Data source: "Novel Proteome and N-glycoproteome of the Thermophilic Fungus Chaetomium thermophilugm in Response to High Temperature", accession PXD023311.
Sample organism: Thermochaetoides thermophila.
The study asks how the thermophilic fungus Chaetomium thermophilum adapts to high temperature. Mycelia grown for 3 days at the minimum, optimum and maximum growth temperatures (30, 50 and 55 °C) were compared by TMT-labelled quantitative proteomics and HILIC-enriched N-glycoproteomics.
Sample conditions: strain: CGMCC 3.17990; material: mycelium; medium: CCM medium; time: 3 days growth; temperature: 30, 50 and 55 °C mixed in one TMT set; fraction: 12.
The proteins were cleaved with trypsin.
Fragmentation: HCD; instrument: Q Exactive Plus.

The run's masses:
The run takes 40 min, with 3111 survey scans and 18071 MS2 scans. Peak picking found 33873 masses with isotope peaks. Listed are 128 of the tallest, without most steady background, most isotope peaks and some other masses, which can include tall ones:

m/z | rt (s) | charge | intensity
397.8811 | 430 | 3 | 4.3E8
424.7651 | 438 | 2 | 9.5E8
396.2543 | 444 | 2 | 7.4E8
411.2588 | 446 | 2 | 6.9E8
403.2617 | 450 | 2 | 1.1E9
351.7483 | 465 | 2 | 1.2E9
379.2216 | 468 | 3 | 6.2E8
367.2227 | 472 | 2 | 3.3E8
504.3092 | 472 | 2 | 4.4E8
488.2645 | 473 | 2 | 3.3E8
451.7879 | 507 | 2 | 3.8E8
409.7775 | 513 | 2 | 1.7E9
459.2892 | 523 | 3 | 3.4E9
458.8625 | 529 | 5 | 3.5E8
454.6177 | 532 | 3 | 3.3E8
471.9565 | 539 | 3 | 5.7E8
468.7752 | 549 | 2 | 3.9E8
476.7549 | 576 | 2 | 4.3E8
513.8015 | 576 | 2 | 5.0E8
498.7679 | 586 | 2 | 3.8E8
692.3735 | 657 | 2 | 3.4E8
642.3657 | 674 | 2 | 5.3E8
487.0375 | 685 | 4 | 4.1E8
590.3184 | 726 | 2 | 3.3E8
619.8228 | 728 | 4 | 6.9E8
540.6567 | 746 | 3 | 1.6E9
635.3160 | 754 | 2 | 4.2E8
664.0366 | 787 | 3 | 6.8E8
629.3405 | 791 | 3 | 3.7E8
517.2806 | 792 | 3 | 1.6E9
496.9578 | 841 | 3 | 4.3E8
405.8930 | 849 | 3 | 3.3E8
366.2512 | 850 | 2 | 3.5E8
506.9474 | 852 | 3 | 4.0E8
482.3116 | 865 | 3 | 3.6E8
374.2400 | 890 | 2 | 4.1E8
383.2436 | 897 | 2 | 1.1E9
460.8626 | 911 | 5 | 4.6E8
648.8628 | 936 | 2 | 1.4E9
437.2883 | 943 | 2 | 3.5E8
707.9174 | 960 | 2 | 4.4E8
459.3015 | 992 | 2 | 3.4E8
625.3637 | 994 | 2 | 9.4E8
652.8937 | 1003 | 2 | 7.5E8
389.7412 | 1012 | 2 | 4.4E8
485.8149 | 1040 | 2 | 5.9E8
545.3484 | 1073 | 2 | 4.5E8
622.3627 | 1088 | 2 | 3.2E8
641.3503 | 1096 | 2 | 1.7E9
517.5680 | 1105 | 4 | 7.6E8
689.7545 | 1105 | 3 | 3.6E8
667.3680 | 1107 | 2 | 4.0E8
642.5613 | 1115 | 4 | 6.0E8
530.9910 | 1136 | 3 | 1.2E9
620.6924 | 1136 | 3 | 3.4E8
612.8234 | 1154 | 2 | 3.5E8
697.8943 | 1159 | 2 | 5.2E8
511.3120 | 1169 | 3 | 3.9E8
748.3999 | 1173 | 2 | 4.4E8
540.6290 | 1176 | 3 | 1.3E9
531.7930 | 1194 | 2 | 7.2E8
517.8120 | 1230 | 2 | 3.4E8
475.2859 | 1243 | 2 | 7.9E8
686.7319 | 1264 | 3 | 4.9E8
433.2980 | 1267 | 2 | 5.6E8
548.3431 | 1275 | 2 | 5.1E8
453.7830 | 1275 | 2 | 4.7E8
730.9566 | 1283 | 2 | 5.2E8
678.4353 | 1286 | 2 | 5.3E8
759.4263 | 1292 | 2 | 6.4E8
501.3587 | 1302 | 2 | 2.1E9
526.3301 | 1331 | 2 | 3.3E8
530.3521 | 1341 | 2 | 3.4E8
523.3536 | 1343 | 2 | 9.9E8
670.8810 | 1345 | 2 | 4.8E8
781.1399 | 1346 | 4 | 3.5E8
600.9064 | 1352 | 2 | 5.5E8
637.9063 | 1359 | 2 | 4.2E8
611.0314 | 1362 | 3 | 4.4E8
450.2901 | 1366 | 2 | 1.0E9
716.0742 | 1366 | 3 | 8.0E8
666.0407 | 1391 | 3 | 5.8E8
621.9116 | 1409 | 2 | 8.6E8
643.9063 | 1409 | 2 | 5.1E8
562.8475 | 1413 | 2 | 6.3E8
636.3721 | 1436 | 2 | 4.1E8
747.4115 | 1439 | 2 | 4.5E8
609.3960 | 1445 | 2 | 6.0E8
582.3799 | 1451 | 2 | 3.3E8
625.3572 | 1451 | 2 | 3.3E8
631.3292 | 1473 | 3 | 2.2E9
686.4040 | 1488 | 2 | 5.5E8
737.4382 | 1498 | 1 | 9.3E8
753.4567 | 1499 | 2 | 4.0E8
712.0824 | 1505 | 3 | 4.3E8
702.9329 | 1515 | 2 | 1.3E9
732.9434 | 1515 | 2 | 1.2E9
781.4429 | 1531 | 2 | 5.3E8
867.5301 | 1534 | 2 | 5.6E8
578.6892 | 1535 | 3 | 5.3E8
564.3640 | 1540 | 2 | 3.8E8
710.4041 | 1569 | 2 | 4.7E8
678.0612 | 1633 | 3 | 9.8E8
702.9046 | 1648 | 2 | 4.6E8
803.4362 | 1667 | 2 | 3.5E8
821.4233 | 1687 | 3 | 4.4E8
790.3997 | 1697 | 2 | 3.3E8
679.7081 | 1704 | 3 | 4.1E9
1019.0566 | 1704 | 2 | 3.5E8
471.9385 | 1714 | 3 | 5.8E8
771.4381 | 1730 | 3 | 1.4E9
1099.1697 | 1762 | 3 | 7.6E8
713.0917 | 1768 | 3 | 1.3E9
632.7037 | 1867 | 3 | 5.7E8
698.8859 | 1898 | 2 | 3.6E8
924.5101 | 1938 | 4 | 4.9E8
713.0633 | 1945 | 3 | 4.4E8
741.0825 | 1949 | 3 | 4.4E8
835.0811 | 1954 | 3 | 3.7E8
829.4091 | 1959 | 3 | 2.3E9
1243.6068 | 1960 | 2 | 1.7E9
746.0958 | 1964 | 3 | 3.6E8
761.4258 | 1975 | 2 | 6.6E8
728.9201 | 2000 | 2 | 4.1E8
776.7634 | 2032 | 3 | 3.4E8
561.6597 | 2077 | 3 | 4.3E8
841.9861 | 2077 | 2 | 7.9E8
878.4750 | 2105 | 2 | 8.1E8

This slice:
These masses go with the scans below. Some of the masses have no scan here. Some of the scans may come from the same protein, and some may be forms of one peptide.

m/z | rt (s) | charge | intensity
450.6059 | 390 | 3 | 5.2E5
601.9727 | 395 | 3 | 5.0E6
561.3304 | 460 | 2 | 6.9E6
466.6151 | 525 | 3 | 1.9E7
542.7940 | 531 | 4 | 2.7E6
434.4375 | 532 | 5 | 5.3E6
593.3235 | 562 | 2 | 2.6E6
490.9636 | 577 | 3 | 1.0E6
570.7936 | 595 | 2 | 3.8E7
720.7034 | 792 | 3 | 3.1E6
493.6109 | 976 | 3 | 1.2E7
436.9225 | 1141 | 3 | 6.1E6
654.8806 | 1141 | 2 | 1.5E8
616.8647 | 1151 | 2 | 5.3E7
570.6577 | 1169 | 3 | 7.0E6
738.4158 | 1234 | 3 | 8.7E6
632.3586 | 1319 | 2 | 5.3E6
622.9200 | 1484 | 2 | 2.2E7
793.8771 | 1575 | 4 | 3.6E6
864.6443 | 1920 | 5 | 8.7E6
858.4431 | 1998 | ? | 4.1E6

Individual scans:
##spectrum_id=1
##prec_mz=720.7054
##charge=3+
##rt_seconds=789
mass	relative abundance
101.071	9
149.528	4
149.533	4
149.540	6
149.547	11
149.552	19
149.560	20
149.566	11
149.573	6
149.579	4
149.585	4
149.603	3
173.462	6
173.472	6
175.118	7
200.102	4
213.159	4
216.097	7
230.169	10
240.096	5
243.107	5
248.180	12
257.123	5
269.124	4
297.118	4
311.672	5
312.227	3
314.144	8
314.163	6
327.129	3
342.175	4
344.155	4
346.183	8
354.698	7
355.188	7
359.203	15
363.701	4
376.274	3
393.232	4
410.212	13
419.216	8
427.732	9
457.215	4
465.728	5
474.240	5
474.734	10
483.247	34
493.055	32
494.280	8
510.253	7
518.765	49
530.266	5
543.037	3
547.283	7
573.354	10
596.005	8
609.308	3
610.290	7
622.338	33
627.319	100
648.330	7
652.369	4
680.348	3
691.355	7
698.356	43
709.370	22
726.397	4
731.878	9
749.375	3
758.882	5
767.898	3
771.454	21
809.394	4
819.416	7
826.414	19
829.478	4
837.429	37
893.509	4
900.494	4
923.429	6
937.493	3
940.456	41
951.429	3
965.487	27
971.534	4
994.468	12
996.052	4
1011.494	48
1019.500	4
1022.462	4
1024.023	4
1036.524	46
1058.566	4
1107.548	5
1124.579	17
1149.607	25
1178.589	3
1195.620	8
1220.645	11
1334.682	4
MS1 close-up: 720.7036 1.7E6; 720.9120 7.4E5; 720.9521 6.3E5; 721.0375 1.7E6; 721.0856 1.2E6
Sequence: [TMT6plex]-YTQSQQALANQAPGNPSR, 99%
Protein: mitogen-activated protein kinase (CTHT_0016570, G0S2A7, Chaetomium thermophilum)
Assigned peaks:
175.12 → y1
359.20 → y3
530.27 → y5
627.32 → y6
314.16 → y6 2+
698.36 → y7
826.41 → y8
940.46 → y9
1011.49 → y10
1124.58 → y11
1195.62 → y12
393.23 → b1
494.28 → b2
622.34 → b3
709.37 → b4
837.43 → b5
965.49 → b6
1036.52 → b7
1149.61 → b8
1220.65 → b9
1334.68 → b10
342.18 → y3-NH3
257.12 → y5-NH3 2+
609.31 → y6-H2O
610.29 → y6-NH3
680.35 → y7-H2O
809.39 → y8-NH3
923.43 → y9-NH3
994.47 → y10-NH3
1107.55 → y11-NH3
1178.59 → y12-NH3
691.36 → b4-H2O
819.42 → b5-H2O
1019.50 → b7-NH3
937.49 → a6
200.10 → int QA
216.10 → int QS
243.11 → int NQ
269.12 → int PGN
314.14 → int ANQ
344.16 → int QSQ
101.07 → immonium Q
230.17 → whole tag

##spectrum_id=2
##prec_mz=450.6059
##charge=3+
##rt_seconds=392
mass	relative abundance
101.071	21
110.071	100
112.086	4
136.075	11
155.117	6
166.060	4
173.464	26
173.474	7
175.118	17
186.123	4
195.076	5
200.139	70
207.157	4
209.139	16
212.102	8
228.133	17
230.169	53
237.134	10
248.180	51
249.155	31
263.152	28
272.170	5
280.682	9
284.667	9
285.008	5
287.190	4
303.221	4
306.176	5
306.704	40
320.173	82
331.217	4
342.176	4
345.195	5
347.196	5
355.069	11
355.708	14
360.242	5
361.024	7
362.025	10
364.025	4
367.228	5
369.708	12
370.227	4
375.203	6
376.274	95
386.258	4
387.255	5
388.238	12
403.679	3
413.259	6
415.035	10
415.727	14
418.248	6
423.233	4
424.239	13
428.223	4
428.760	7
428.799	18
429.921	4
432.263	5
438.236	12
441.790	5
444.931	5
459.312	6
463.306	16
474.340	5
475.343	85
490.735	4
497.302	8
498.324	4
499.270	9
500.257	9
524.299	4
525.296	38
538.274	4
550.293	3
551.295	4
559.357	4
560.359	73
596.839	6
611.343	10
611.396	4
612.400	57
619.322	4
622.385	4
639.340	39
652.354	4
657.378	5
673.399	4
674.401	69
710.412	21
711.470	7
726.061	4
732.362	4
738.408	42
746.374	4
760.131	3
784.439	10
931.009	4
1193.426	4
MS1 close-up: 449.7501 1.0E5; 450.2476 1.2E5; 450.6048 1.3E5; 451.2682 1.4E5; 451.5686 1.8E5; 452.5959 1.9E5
Sequence: [TMT6plex]-GTHNVHVK[TMT6plex], 99%
Protein: DNA polymerase alpha subunit B (CTHT_0069650, G0SHD6, Chaetomium thermophilum)
Assigned peaks:
376.27 → y1
475.34 → y2
612.40 → y3
306.70 → y3 2+
711.47 → y4
413.26 → y5 2+
287.19 → b1
388.24 → b2
525.30 → b3
263.15 → b3 2+
639.34 → b4
320.17 → b4 2+
738.41 → b5
369.71 → b5 2+
438.24 → b6 2+
370.23 → b2-H2O
360.24 → a2
497.30 → a3
611.34 → a4
710.41 → a5
444.93 → parent-NH3 3+
209.14 → int VH-CO
237.13 → int VH
110.07 → immonium H
230.17 → whole tag

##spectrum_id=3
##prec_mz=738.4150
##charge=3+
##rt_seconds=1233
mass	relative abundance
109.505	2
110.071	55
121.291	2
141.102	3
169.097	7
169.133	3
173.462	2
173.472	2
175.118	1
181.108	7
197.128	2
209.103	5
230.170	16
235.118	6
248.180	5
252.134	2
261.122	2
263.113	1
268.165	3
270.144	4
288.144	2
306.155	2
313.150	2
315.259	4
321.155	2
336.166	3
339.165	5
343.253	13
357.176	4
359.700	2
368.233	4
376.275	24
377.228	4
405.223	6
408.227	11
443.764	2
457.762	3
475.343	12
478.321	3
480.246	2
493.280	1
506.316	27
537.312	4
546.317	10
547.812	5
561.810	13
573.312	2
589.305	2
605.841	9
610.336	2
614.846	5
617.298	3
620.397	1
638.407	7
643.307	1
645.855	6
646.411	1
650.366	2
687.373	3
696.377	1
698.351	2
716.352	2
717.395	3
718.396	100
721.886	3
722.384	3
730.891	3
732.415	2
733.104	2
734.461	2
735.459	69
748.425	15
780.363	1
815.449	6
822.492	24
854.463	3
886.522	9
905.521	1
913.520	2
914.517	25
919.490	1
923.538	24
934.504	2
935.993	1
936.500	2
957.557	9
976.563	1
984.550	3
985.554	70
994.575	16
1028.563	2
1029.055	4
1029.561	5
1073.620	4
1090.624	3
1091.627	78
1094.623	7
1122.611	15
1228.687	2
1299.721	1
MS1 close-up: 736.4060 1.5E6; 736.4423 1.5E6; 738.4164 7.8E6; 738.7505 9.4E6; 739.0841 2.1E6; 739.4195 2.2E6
Sequence: [TMT6plex]-LYPDPVAHPATSPYVK[TMT6plex], 99%
Protein: Carboxylic ester hydrolase (CTHT_0002330, G0RZB1, Chaetomium thermophilum)
Assigned peaks:
376.28 → y1
475.34 → y2
638.41 → y3
735.46 → y4
368.23 → y4 2+
822.49 → y5
923.54 → y6
994.58 → y7
1091.63 → y8
546.32 → y8 2+
1228.69 → y9
614.85 → y9 2+
1299.72 → y10
650.37 → y10 2+
748.43 → y12 2+
854.46 → y14 2+
935.99 → y15 2+
343.25 → b1
506.32 → b2
718.40 → b4
815.45 → b5
914.52 → b6
985.55 → b7
1122.61 → b8
561.81 → b8 2+
610.34 → b9 2+
645.86 → b10 2+
696.38 → b11 2+
919.49 → b15 2+
620.40 → y3-H2O
905.52 → y6-H2O
976.56 → y7-H2O
1073.62 → y8-H2O
537.31 → y8-H2O 2+
605.84 → y9-H2O 2+
687.37 → b11-H2O 2+
730.89 → b12-H2O 2+
315.26 → a1
478.32 → a2
886.52 → a6
957.56 → a7
1094.62 → a8
732.42 → parent-H2O 3+
141.10 → int PA-CO
169.10 → int PA
169.13 → int PV-CO
181.11 → int AH-CO
197.13 → int PV
209.10 → int AH
235.12 → int HP
252.13 → int PAT-H2O
261.12 → int YP
268.17 → int PVA
270.14 → int PAT
306.16 → int AHP
357.18 → int PATS
405.22 → int PVAH
480.25 → int PDPVA
573.31 → int PVAHPA
110.07 → immonium H
230.17 → whole tag
936.50 → y15 2+ 13C

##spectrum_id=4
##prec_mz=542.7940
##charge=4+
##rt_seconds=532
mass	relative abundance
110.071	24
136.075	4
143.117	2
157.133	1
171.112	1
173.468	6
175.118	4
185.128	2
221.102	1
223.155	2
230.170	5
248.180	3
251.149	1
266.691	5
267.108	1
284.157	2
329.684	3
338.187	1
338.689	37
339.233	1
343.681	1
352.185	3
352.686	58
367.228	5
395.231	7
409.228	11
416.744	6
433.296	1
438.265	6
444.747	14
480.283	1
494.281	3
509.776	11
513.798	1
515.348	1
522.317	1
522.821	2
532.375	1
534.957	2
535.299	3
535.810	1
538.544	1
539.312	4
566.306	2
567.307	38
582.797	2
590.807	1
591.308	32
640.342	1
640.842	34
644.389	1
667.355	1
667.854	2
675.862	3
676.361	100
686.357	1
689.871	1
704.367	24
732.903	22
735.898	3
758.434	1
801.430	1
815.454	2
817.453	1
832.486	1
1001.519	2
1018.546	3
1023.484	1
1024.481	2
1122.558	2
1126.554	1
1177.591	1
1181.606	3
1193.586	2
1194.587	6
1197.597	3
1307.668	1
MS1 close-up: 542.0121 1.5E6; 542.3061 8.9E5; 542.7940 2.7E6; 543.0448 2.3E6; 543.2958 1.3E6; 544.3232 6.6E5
Sequence: [TMT6plex]-HAEHIAVYGEGNEK[TMT6plex]R, 99%
Protein: Glutamine synthetase (CTHT_0062540, G0SE59, Chaetomium thermophilum)
Assigned peaks:
175.12 → y1
532.38 → y2
266.69 → y2 2+
832.49 → y5
416.74 → y5 2+
1018.55 → y7
509.78 → y7 2+
1181.61 → y8
591.31 → y8 2+
640.84 → y9 2+
676.36 → y10 2+
732.90 → y11 2+
801.43 → y12 2+
367.23 → b1
438.27 → b2
567.31 → b3
284.16 → b3 2+
704.37 → b4
352.69 → b4 2+
817.45 → b5
409.23 → b5 2+
444.75 → b6 2+
494.28 → b7 2+
515.35 → y2-NH3
644.39 → y3-NH3
758.43 → y4-NH3
815.45 → y5-NH3
1001.52 → y7-NH3
582.80 → y8-NH3 2+
667.36 → y10-H2O 2+
667.85 → y10-NH3 2+
686.36 → b4-H2O
343.68 → b4-H2O 2+
339.23 → a1
539.31 → a3
143.12 → int AV-CO
157.13 → int IA-CO
171.11 → int AV
185.13 → int IA
223.16 → int HI-CO
251.15 → int HI
267.11 → int EH
110.07 → immonium H
136.08 → immonium Y
230.17 → whole tag

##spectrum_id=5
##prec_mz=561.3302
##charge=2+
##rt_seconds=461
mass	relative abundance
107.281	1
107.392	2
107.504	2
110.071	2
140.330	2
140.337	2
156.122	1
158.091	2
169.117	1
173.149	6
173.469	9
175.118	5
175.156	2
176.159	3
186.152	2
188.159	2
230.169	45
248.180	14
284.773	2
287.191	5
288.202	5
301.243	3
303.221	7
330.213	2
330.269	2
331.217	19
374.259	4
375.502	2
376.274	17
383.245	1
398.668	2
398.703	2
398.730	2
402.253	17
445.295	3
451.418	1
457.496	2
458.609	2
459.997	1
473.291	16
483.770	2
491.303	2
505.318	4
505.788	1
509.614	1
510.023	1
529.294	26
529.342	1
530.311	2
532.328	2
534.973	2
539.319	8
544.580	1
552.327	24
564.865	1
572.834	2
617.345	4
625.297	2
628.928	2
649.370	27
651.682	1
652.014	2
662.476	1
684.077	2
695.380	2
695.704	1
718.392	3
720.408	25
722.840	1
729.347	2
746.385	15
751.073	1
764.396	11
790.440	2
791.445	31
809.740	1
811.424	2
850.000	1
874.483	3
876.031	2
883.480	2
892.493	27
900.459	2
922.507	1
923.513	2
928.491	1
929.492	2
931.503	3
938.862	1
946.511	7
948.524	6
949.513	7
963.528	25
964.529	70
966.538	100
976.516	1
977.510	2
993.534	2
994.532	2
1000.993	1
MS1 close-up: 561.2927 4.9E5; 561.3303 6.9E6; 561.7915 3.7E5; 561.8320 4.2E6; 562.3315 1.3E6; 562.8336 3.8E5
Sequence: [TMT6plex]-TAASGEK[TMT6plex], 90%
Protein: Histone H2B (CTHT_0048210, G0SAY2, Chaetomium thermophilum)
Assigned peaks:
376.27 → y1
505.32 → y2
649.37 → y4
720.41 → y5
791.45 → y6
331.22 → b1
402.25 → b2
473.29 → b3
617.35 → b5
746.39 → b6
303.22 → a1
374.26 → a2
445.30 → a3
718.39 → a6
552.33 → parent-H2O 2+
230.17 → whole tag

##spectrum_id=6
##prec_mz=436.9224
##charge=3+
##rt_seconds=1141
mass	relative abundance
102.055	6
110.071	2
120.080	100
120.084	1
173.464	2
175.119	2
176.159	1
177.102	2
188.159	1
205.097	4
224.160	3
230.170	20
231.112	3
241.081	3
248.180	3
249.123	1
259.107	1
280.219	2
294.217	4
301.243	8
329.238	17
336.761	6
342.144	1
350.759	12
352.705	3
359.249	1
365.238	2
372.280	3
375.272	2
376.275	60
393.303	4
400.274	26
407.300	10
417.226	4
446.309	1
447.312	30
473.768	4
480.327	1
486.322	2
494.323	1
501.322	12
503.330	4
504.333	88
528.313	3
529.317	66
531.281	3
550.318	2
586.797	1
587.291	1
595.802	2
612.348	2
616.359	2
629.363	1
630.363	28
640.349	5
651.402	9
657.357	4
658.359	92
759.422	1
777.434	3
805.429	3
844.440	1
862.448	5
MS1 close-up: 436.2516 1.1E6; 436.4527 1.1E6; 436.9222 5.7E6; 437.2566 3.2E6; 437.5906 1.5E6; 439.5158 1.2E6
Sequence: [TMT6plex]-VAEEFGAK[TMT6plex], 99%
Protein: Glutamine synthetase (CTHT_0062540, G0SE59, Chaetomium thermophilum)
Assigned peaks:
376.28 → y1
447.31 → y2
224.16 → y2 2+
504.33 → y3
651.40 → y4
329.24 → b1
400.27 → b2
529.32 → b3
658.36 → b4
805.43 → b5
862.45 → b6
359.25 → y1-NH3
486.32 → y3-H2O
640.35 → b4-H2O
844.44 → b6-H2O
301.24 → a1
372.28 → a2
501.32 → a3
630.36 → a4
777.43 → a5
177.10 → int FG-CO
205.10 → int FG
102.06 → immonium E
120.08 → immonium F
230.17 → whole tag

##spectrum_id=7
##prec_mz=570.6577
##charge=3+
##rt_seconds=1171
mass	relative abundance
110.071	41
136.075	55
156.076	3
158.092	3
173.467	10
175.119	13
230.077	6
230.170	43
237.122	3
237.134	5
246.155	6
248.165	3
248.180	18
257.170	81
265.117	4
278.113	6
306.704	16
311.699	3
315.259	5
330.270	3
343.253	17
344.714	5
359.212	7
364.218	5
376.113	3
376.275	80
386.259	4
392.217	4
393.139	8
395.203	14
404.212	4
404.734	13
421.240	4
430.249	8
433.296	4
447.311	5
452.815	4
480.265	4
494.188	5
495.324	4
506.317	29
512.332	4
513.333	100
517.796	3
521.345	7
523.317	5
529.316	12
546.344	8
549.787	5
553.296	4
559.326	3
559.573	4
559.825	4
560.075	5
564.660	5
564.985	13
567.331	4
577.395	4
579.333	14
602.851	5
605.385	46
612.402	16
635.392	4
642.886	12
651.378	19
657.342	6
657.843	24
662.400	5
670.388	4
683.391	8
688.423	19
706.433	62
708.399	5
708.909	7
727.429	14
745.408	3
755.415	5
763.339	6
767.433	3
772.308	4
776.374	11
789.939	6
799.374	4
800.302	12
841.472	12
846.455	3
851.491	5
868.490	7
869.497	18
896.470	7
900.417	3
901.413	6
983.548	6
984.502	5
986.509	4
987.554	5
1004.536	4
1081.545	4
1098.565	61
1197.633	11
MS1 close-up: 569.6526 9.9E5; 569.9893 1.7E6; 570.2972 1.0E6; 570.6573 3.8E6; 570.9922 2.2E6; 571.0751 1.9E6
Sequence: [TMT6plex]-LYVTYNDVHK[TMT6plex], 99%
Protein: Xanthine phosphoribosyltransferase-like protein (CTHT_0044900, G0S983, Chaetomium thermophilum)
Assigned peaks:
376.28 → y1
513.33 → y2
257.17 → y2 2+
612.40 → y3
306.70 → y3 2+
727.43 → y4
364.22 → y4 2+
841.47 → y5
421.24 → y5 2+
1004.54 → y6
553.30 → y7 2+
343.25 → b1
506.32 → b2
605.39 → b3
706.43 → b4
869.50 → b5
983.55 → b6
1098.57 → b7
1197.63 → b8
495.32 → y2-H2O
688.42 → b4-H2O
851.49 → b5-H2O
1081.55 → b7-NH3
315.26 → a1
577.40 → a3
564.66 → parent-H2O 3+
564.99 → parent-NH3 3+
230.08 → int ND
237.12 → int TY-CO
237.13 → int VH
265.12 → int TY
278.11 → int YN
393.14 → int YND
494.19 → int TYND
110.07 → immonium H
136.08 → immonium Y
230.17 → whole tag

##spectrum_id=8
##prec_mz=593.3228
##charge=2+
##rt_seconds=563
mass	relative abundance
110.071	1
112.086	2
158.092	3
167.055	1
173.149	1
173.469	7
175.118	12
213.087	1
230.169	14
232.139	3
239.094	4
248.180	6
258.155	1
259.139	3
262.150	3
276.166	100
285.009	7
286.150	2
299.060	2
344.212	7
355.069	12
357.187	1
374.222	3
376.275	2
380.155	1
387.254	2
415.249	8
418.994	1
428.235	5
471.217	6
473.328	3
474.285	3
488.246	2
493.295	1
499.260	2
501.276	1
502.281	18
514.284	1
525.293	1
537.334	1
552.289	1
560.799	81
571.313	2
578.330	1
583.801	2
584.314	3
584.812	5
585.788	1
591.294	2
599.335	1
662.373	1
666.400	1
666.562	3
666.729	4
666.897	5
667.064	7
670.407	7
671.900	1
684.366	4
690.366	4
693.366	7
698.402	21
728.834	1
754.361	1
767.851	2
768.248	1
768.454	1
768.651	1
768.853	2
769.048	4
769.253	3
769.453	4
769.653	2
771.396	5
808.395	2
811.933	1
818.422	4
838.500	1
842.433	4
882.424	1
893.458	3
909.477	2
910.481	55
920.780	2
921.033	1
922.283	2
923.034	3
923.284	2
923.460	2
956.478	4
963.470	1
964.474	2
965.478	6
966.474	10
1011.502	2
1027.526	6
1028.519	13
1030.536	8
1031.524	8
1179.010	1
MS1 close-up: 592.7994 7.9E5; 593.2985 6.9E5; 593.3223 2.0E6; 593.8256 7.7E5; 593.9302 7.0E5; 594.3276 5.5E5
Sequence: [TMT6plex]-NASPVPDTR, 99%
Protein: DDHD domain-containing protein (CTHT_0002920, G0RZG9, Chaetomium thermophilum)
Assigned peaks:
175.12 → y1
276.17 → y2
488.25 → y4
684.37 → y6
771.40 → y7
842.43 → y8
344.21 → b1
415.25 → b2
502.28 → b3
599.34 → b4
698.40 → b5
910.48 → b7
158.09 → y1-NH3
258.16 → y2-H2O
259.14 → y2-NH3
471.22 → y4-NH3
893.46 → b7-NH3
387.25 → a2
474.29 → a3
670.41 → a5
584.31 → parent-H2O 2+
584.81 → parent-NH3 2+
213.09 → int PD
112.09 → immonium R-NH3
230.17 → whole tag

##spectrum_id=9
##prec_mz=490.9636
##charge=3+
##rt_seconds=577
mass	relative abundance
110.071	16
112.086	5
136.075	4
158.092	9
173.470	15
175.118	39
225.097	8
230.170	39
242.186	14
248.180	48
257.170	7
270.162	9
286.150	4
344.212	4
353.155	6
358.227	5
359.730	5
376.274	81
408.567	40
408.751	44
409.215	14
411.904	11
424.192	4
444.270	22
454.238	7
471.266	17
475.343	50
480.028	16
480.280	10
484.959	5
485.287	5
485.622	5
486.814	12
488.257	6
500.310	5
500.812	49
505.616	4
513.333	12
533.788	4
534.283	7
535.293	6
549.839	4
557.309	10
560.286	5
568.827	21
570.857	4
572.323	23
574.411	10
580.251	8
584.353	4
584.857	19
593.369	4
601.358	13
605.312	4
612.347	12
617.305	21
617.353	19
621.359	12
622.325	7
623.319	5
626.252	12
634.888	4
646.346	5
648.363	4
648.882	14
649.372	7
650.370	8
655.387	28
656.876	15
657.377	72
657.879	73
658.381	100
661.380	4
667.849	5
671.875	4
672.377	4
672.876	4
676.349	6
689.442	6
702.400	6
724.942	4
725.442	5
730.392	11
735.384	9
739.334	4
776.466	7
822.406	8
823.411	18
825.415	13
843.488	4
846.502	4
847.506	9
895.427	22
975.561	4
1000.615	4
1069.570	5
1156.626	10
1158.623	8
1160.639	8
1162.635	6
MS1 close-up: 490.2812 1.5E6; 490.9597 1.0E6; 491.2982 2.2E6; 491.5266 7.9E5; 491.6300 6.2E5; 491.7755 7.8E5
Sequence: [TMT6plex]-NK[TMT6plex]DALPAQR, 99%
Protein: Putative pre-mRNA splicing protein (CTHT_0022970, G0S4I7, Chaetomium thermophilum)
Assigned peaks:
175.12 → y1
471.27 → y4
584.35 → y5
655.39 → y6
344.21 → b1
408.75 → b3 2+
444.27 → b4 2+
1000.62 → b5
500.81 → b5 2+
584.86 → b7 2+
648.88 → b8 2+
158.09 → y1-NH3
286.15 → y2-NH3
454.24 → y4-NH3
484.96 → parent-H2O 3+
485.29 → parent-NH3 3+
112.09 → immonium R-NH3
230.17 → whole tag
485.62 → parent-NH3 3+ 13C

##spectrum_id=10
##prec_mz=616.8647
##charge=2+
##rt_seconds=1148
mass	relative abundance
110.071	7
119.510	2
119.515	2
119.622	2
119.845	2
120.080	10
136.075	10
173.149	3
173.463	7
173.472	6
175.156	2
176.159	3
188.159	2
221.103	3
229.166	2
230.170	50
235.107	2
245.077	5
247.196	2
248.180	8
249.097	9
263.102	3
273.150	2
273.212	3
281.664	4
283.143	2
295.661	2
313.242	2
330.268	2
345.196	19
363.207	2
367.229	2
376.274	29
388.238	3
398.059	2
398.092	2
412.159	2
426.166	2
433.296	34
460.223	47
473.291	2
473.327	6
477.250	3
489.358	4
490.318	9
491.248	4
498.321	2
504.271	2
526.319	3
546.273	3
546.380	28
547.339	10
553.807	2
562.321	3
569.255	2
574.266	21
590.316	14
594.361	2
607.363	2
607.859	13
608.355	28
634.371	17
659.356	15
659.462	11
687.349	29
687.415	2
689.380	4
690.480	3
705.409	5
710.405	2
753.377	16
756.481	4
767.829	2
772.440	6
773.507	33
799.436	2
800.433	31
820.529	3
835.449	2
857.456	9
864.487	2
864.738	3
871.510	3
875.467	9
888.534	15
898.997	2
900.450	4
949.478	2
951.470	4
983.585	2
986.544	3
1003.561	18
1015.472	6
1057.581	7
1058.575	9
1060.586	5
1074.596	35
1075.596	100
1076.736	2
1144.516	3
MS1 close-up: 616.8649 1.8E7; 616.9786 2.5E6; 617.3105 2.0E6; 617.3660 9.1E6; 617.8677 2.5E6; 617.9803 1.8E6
Sequence: no reliable match

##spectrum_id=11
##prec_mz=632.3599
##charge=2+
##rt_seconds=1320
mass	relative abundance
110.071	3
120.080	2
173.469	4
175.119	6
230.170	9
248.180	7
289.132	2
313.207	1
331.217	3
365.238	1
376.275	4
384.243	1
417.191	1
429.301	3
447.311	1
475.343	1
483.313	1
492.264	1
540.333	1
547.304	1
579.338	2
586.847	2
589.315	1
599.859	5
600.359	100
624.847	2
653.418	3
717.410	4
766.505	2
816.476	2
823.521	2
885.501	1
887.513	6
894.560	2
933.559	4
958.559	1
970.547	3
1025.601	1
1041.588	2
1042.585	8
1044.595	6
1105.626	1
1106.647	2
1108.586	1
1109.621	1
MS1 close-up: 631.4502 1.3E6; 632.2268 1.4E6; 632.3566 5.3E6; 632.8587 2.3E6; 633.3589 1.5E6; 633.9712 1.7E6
Sequence: [TMT6plex]-M[Oxidation]AVGLIGAMR, 90%
Protein: Nudix hydrolase domain-containing protein (CTHT_0033940, G0S626, Chaetomium thermophilum)
Assigned peaks:
175.12 → y1
816.48 → y8
547.30 → b3
717.41 → b5
887.51 → b7
958.56 → b8
289.13 → y2-NH3
417.19 → y4-NH3
384.24 → b2-CH4SO
483.31 → b3-CH4SO
540.33 → b4-CH4SO
653.42 → b5-CH4SO
823.52 → b7-CH4SO
894.56 → b8-CH4SO
1025.60 → b9-CH4SO
600.36 → parent-CH4SO 2+
230.17 → whole tag

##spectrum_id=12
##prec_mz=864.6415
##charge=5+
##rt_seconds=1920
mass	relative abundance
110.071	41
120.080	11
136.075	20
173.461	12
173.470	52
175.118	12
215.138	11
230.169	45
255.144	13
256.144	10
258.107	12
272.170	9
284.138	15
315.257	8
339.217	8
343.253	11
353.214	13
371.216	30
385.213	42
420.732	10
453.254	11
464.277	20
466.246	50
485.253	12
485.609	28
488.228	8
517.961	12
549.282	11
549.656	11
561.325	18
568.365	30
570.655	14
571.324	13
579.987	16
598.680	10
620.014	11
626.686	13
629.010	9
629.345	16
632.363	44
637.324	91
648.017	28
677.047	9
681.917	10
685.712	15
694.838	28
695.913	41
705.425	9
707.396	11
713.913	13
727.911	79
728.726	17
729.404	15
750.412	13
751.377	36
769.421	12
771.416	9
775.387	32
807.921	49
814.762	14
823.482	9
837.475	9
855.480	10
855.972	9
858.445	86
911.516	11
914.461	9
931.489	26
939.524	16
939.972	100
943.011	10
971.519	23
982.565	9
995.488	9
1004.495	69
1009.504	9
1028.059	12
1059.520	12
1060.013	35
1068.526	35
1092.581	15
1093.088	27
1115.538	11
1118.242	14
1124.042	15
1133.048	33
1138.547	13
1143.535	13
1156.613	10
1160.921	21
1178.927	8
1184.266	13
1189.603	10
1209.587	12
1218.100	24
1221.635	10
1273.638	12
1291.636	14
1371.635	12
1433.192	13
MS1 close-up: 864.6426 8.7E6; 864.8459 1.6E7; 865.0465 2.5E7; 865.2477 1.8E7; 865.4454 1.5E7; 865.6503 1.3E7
Sequence: [TMT6plex]-LM[Oxidation]AAHAEQK[TMT6plex]PWFGLEQEYTLLDLNDRPYGWPR, 90%
Protein: Glutamine synthetase (CTHT_0062540, G0SE59, Chaetomium thermophilum)
Assigned peaks:
175.12 → y1
272.17 → y2
775.39 → y6
931.49 → y7
466.25 → y7 2+
1273.64 → y10
637.32 → y10 2+
694.84 → y11 2+
751.38 → y12 2+
807.92 → y13 2+
858.45 → y14 2+
939.97 → y15 2+
1004.50 → y16 2+
1068.53 → y17 2+
1133.05 → y18 2+
1218.10 → y20 2+
1291.64 → y21 2+
1433.19 → y23 2+
1184.27 → y27 3+
343.25 → b1
561.33 → b3
632.36 → b4
769.42 → b5
385.21 → b5 2+
420.73 → b6 2+
485.25 → b7 2+
549.28 → b8 2+
727.91 → b9 2+
485.61 → b9 3+
517.96 → b10 3+
579.99 → b11 3+
943.01 → b12 2+
629.01 → b12 3+
971.52 → b13 2+
648.02 → b13 3+
1028.06 → b14 2+
685.71 → b14 3+
1092.58 → b15 2+
728.73 → b15 3+
1156.61 → b16 2+
771.42 → b16 3+
255.14 → y2-NH3
914.46 → y7-NH3
1143.54 → y9-NH3
1371.64 → y11-NH3
995.49 → y16-H2O 2+
1059.52 → y17-H2O 2+
1060.01 → y17-NH3 2+
1124.04 → y18-H2O 2+
1209.59 → y20-NH3 2+
568.37 → b4-CH4SO
705.43 → b5-CH4SO
315.26 → a1
215.14 → int TL
256.14 → int PW-CO
258.11 → int EQ
284.14 → int PW
488.23 → int PWFG
110.07 → immonium H
120.08 → immonium F
136.08 → immonium Y
230.17 → whole tag
629.35 → b12 3+ 13C
1093.09 → b15 2+ 13C

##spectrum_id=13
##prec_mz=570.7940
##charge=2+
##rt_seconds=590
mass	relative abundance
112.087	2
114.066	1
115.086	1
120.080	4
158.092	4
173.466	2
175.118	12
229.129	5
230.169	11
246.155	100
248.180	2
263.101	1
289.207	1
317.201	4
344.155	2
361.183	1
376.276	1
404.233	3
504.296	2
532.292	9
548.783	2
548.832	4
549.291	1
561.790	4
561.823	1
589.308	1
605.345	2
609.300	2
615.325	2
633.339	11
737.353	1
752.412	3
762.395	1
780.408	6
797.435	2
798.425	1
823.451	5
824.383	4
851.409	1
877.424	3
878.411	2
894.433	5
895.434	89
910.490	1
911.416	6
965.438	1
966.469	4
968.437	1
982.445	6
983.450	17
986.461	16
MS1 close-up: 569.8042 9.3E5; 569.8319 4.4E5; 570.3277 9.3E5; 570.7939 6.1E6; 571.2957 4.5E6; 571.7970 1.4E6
Sequence: [TMT6plex]-SSQTFDAR, 99%
Protein: Carboxylic ester hydrolase (CTHT_0002330, G0RZB1, Chaetomium thermophilum)
Assigned peaks:
175.12 → y1
246.16 → y2
361.18 → y3
609.30 → y5
737.35 → y6
824.38 → y7
317.20 → b1
404.23 → b2
532.29 → b3
633.34 → b4
780.41 → b5
895.43 → b6
966.47 → b7
158.09 → y1-NH3
229.13 → y2-NH3
344.16 → y3-NH3
615.33 → b4-H2O
762.40 → b5-H2O
877.42 → b6-H2O
878.41 → b6-NH3
289.21 → a1
504.30 → a3
605.35 → a4
752.41 → a5
561.79 → parent-H2O 2+
263.10 → int FD
112.09 → immonium R-NH3
120.08 → immonium F
230.17 → whole tag

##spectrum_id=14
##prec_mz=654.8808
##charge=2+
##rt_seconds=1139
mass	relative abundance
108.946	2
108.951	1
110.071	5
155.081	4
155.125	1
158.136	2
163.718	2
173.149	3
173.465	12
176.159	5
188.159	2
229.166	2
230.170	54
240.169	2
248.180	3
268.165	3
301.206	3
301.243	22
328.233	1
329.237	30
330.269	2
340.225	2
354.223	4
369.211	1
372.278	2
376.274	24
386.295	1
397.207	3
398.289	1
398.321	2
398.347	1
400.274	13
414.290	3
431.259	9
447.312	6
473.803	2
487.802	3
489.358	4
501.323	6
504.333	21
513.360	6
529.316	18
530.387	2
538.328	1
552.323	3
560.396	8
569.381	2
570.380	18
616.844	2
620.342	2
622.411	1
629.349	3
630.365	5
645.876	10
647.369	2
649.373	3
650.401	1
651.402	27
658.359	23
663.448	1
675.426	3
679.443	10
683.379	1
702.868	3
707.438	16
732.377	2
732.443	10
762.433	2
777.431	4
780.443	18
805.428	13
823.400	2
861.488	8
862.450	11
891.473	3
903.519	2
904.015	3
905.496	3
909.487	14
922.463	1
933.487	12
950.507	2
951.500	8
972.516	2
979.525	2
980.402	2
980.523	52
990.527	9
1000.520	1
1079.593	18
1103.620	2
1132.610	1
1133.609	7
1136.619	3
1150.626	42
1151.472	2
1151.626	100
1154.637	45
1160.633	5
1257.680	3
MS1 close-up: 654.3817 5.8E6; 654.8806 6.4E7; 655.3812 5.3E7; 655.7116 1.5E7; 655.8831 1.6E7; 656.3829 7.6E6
Same neutral mass as scan 6, in a different charge state and at about the same time. Recurring here: that scan's b3, b4, b5, b6, y1, y2, y3 and y4.
Sequence: [TMT6plex]-VAEEFGAK[TMT6plex], 99%
Protein: Glutamine synthetase (CTHT_0062540, G0SE59, Chaetomium thermophilum)
Assigned peaks:
376.27 → y1
447.31 → y2
504.33 → y3
651.40 → y4
780.44 → y5
909.49 → y6
980.52 → y7
329.24 → b1
400.27 → b2
529.32 → b3
658.36 → b4
805.43 → b5
862.45 → b6
933.49 → b7
762.43 → y5-H2O
891.47 → y6-H2O
301.24 → a1
372.28 → a2
501.32 → a3
630.37 → a4
777.43 → a5
905.50 → a7
645.88 → parent-H2O 2+
230.17 → whole tag
Another precursor seems to contribute: [TMT6plex]-ALVGHPGLEEGDALK[TMT6plex], charge 3, m/z 655.38; its peaks: b2 414.29, y2 489.36, b3 513.36, y3 560.40, b4 570.38, y4 675.43, b5 707.44, y5 732.44, y6 861.49, y7 990.53, y9 1160.63, y10 1257.68

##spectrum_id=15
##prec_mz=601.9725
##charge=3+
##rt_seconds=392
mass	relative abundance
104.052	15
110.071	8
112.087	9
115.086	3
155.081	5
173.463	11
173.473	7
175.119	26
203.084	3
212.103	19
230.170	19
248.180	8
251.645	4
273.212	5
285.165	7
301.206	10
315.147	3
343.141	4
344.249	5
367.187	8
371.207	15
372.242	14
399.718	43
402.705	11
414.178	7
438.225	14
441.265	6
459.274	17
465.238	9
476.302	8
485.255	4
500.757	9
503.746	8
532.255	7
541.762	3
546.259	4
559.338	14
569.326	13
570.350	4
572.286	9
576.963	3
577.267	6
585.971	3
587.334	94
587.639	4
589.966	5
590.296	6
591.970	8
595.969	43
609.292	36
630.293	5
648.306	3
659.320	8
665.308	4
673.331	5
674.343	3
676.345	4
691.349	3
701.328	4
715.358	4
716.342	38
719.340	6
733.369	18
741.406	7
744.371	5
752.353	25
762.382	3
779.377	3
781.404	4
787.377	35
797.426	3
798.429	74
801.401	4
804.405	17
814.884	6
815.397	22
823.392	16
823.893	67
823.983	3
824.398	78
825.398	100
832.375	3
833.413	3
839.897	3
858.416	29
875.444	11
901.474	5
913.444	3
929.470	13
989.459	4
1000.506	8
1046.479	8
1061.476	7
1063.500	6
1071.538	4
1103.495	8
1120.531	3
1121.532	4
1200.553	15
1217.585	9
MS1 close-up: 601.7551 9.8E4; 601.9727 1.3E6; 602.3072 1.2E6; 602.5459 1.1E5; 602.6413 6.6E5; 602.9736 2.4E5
Sequence: [TMT6plex]-AASQPGGMAAGSSGNRR, 99%
Protein: ER membrane protein SH3 (CTHT_0067020, G0SGN8, Chaetomium thermophilum)
Assigned peaks:
175.12 → y1
251.65 → y4 2+
676.35 → y6
733.37 → y7
367.19 → y7 2+
804.41 → y8
402.71 → y8 2+
875.44 → y9
438.23 → y9 2+
503.75 → y10 2+
1063.50 → y11
532.26 → y11 2+
1120.53 → y12
1217.59 → y13
609.29 → y13 2+
752.35 → y16 2+
301.21 → b1
372.24 → b2
459.27 → b3
587.33 → b4
741.41 → b6
798.43 → b7
929.47 → b8
1000.51 → b9
1071.54 → b10
815.40 → b16 2+
485.26 → y4-NH3
572.29 → y5-NH3
659.32 → y6-NH3
715.36 → y7-H2O
716.34 → y7-NH3
787.38 → y8-NH3
858.42 → y9-NH3
989.46 → y10-NH3
1046.48 → y11-NH3
1103.50 → y12-NH3
1200.55 → y13-NH3
441.27 → b3-H2O
569.33 → b4-H2O
781.40 → b7-NH3
273.21 → a1
344.25 → a2
559.34 → a4
901.47 → a8
595.97 → parent-H2O 3+
155.08 → int PG
203.08 → int MA
212.10 → int PGG
343.14 → int PGGM
414.18 → int PGGMA
104.05 → immonium M
112.09 → immonium R-NH3
230.17 → whole tag
1121.53 → y12 13C

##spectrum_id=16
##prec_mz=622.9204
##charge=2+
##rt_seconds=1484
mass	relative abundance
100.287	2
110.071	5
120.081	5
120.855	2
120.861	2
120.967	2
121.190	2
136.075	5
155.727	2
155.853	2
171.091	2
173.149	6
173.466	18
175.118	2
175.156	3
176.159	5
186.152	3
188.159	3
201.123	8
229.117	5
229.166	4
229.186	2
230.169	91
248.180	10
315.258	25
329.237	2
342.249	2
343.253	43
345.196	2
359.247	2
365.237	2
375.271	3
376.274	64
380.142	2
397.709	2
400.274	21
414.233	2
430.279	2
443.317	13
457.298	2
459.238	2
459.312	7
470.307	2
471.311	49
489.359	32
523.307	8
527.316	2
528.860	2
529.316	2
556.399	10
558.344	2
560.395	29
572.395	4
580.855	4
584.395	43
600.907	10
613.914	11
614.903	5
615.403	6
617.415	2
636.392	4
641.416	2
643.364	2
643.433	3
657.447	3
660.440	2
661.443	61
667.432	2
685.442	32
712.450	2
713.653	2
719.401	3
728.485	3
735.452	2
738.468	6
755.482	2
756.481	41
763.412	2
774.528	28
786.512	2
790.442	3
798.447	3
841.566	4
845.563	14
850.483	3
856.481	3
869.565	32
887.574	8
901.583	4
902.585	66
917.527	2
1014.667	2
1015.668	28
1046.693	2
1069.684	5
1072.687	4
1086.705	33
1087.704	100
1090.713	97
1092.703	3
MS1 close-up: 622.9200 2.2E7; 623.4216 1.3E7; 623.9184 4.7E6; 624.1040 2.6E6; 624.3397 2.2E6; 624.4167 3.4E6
Sequence: [TMT6plex]-LGAITAIK[TMT6plex], 99%
Protein: Uncharacterized protein (CTHT_0041650, G0SAB2, Chaetomium thermophilum)
Assigned peaks:
376.27 → y1
489.36 → y2
560.40 → y3
661.44 → y4
774.53 → y5
845.56 → y6
902.59 → y7
343.25 → b1
400.27 → b2
471.31 → b3
584.40 → b4
685.44 → b5
756.48 → b6
869.57 → b7
359.25 → y1-NH3
643.43 → y4-H2O
667.43 → b5-H2O
738.47 → b6-H2O
315.26 → a1
443.32 → a3
556.40 → a4
657.45 → a5
728.49 → a6
841.57 → a7
613.91 → parent-H2O 2+
230.17 → whole tag

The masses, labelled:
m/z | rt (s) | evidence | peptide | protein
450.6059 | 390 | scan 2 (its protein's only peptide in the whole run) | [TMT6plex]-GTHNVHVK[TMT6plex] | DNA polymerase alpha subunit B (G0SHD6) (rests on one peptide)
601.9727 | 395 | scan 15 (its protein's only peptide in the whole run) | [TMT6plex]-AASQPGGMAAGSSGNRR | ER membrane protein SH3 (G0SGN8) (rests on one peptide)
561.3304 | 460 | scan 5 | [TMT6plex]-TAASGEK[TMT6plex] | Histone H2B (G0SAY2)
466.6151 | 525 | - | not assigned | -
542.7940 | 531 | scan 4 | [TMT6plex]-HAEHIAVYGEGNEK[TMT6plex]R | Glutamine synthetase (G0SE59)
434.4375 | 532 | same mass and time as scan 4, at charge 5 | [TMT6plex]-HAEHIAVYGEGNEK[TMT6plex]R | Glutamine synthetase (G0SE59)
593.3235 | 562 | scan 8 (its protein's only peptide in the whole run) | [TMT6plex]-NASPVPDTR | DDHD domain-containing protein (G0RZG9) (rests on one peptide)
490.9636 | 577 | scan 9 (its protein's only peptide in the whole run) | [TMT6plex]-NK[TMT6plex]DALPAQR | Putative pre-mRNA splicing protein (G0S4I7) (rests on one peptide)
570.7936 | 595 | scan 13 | [TMT6plex]-SSQTFDAR | Carboxylic ester hydrolase (G0RZB1)
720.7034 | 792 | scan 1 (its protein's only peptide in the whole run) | [TMT6plex]-YTQSQQALANQAPGNPSR | mitogen-activated protein kinase (G0S2A7) (rests on one peptide)
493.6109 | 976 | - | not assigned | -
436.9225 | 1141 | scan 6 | [TMT6plex]-VAEEFGAK[TMT6plex] | Glutamine synthetase (G0SE59)
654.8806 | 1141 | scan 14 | [TMT6plex]-VAEEFGAK[TMT6plex] | Glutamine synthetase (G0SE59)
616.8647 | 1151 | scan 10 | not assigned | -
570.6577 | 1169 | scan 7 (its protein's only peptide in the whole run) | [TMT6plex]-LYVTYNDVHK[TMT6plex] | Xanthine phosphoribosyltransferase-like protein (G0S983) (rests on one peptide)
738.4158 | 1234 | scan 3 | [TMT6plex]-LYPDPVAHPATSPYVK[TMT6plex] | Carboxylic ester hydrolase (G0RZB1)
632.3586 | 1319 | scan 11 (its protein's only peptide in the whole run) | [TMT6plex]-M[Oxidation]AVGLIGAMR | Nudix hydrolase domain-containing protein (G0S626) (rests on one peptide)
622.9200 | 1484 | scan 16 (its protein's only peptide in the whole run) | [TMT6plex]-LGAITAIK[TMT6plex] | Uncharacterized protein (G0SAB2) (rests on one peptide)
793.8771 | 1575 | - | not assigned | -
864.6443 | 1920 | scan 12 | [TMT6plex]-LM[Oxidation]AAHAEQK[TMT6plex]PWFGLEQEYTLLDLNDRPYGWPR | Glutamine synthetase (G0SE59)
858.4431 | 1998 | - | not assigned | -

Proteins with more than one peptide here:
- Scans 3 and 13: 2 peptides of Carboxylic ester hydrolase (CTHT_0002330, G0RZB1, Chaetomium thermophilum). These scans cover residues 64-71 and 397-412 of its 653 residues.
- Scans 4, 6, 12 and 14: 3 peptides of Glutamine synthetase (CTHT_0062540, G0SE59, Chaetomium thermophilum). These scans cover residues 121-152, 229-236 and 282-296 of its 363 residues.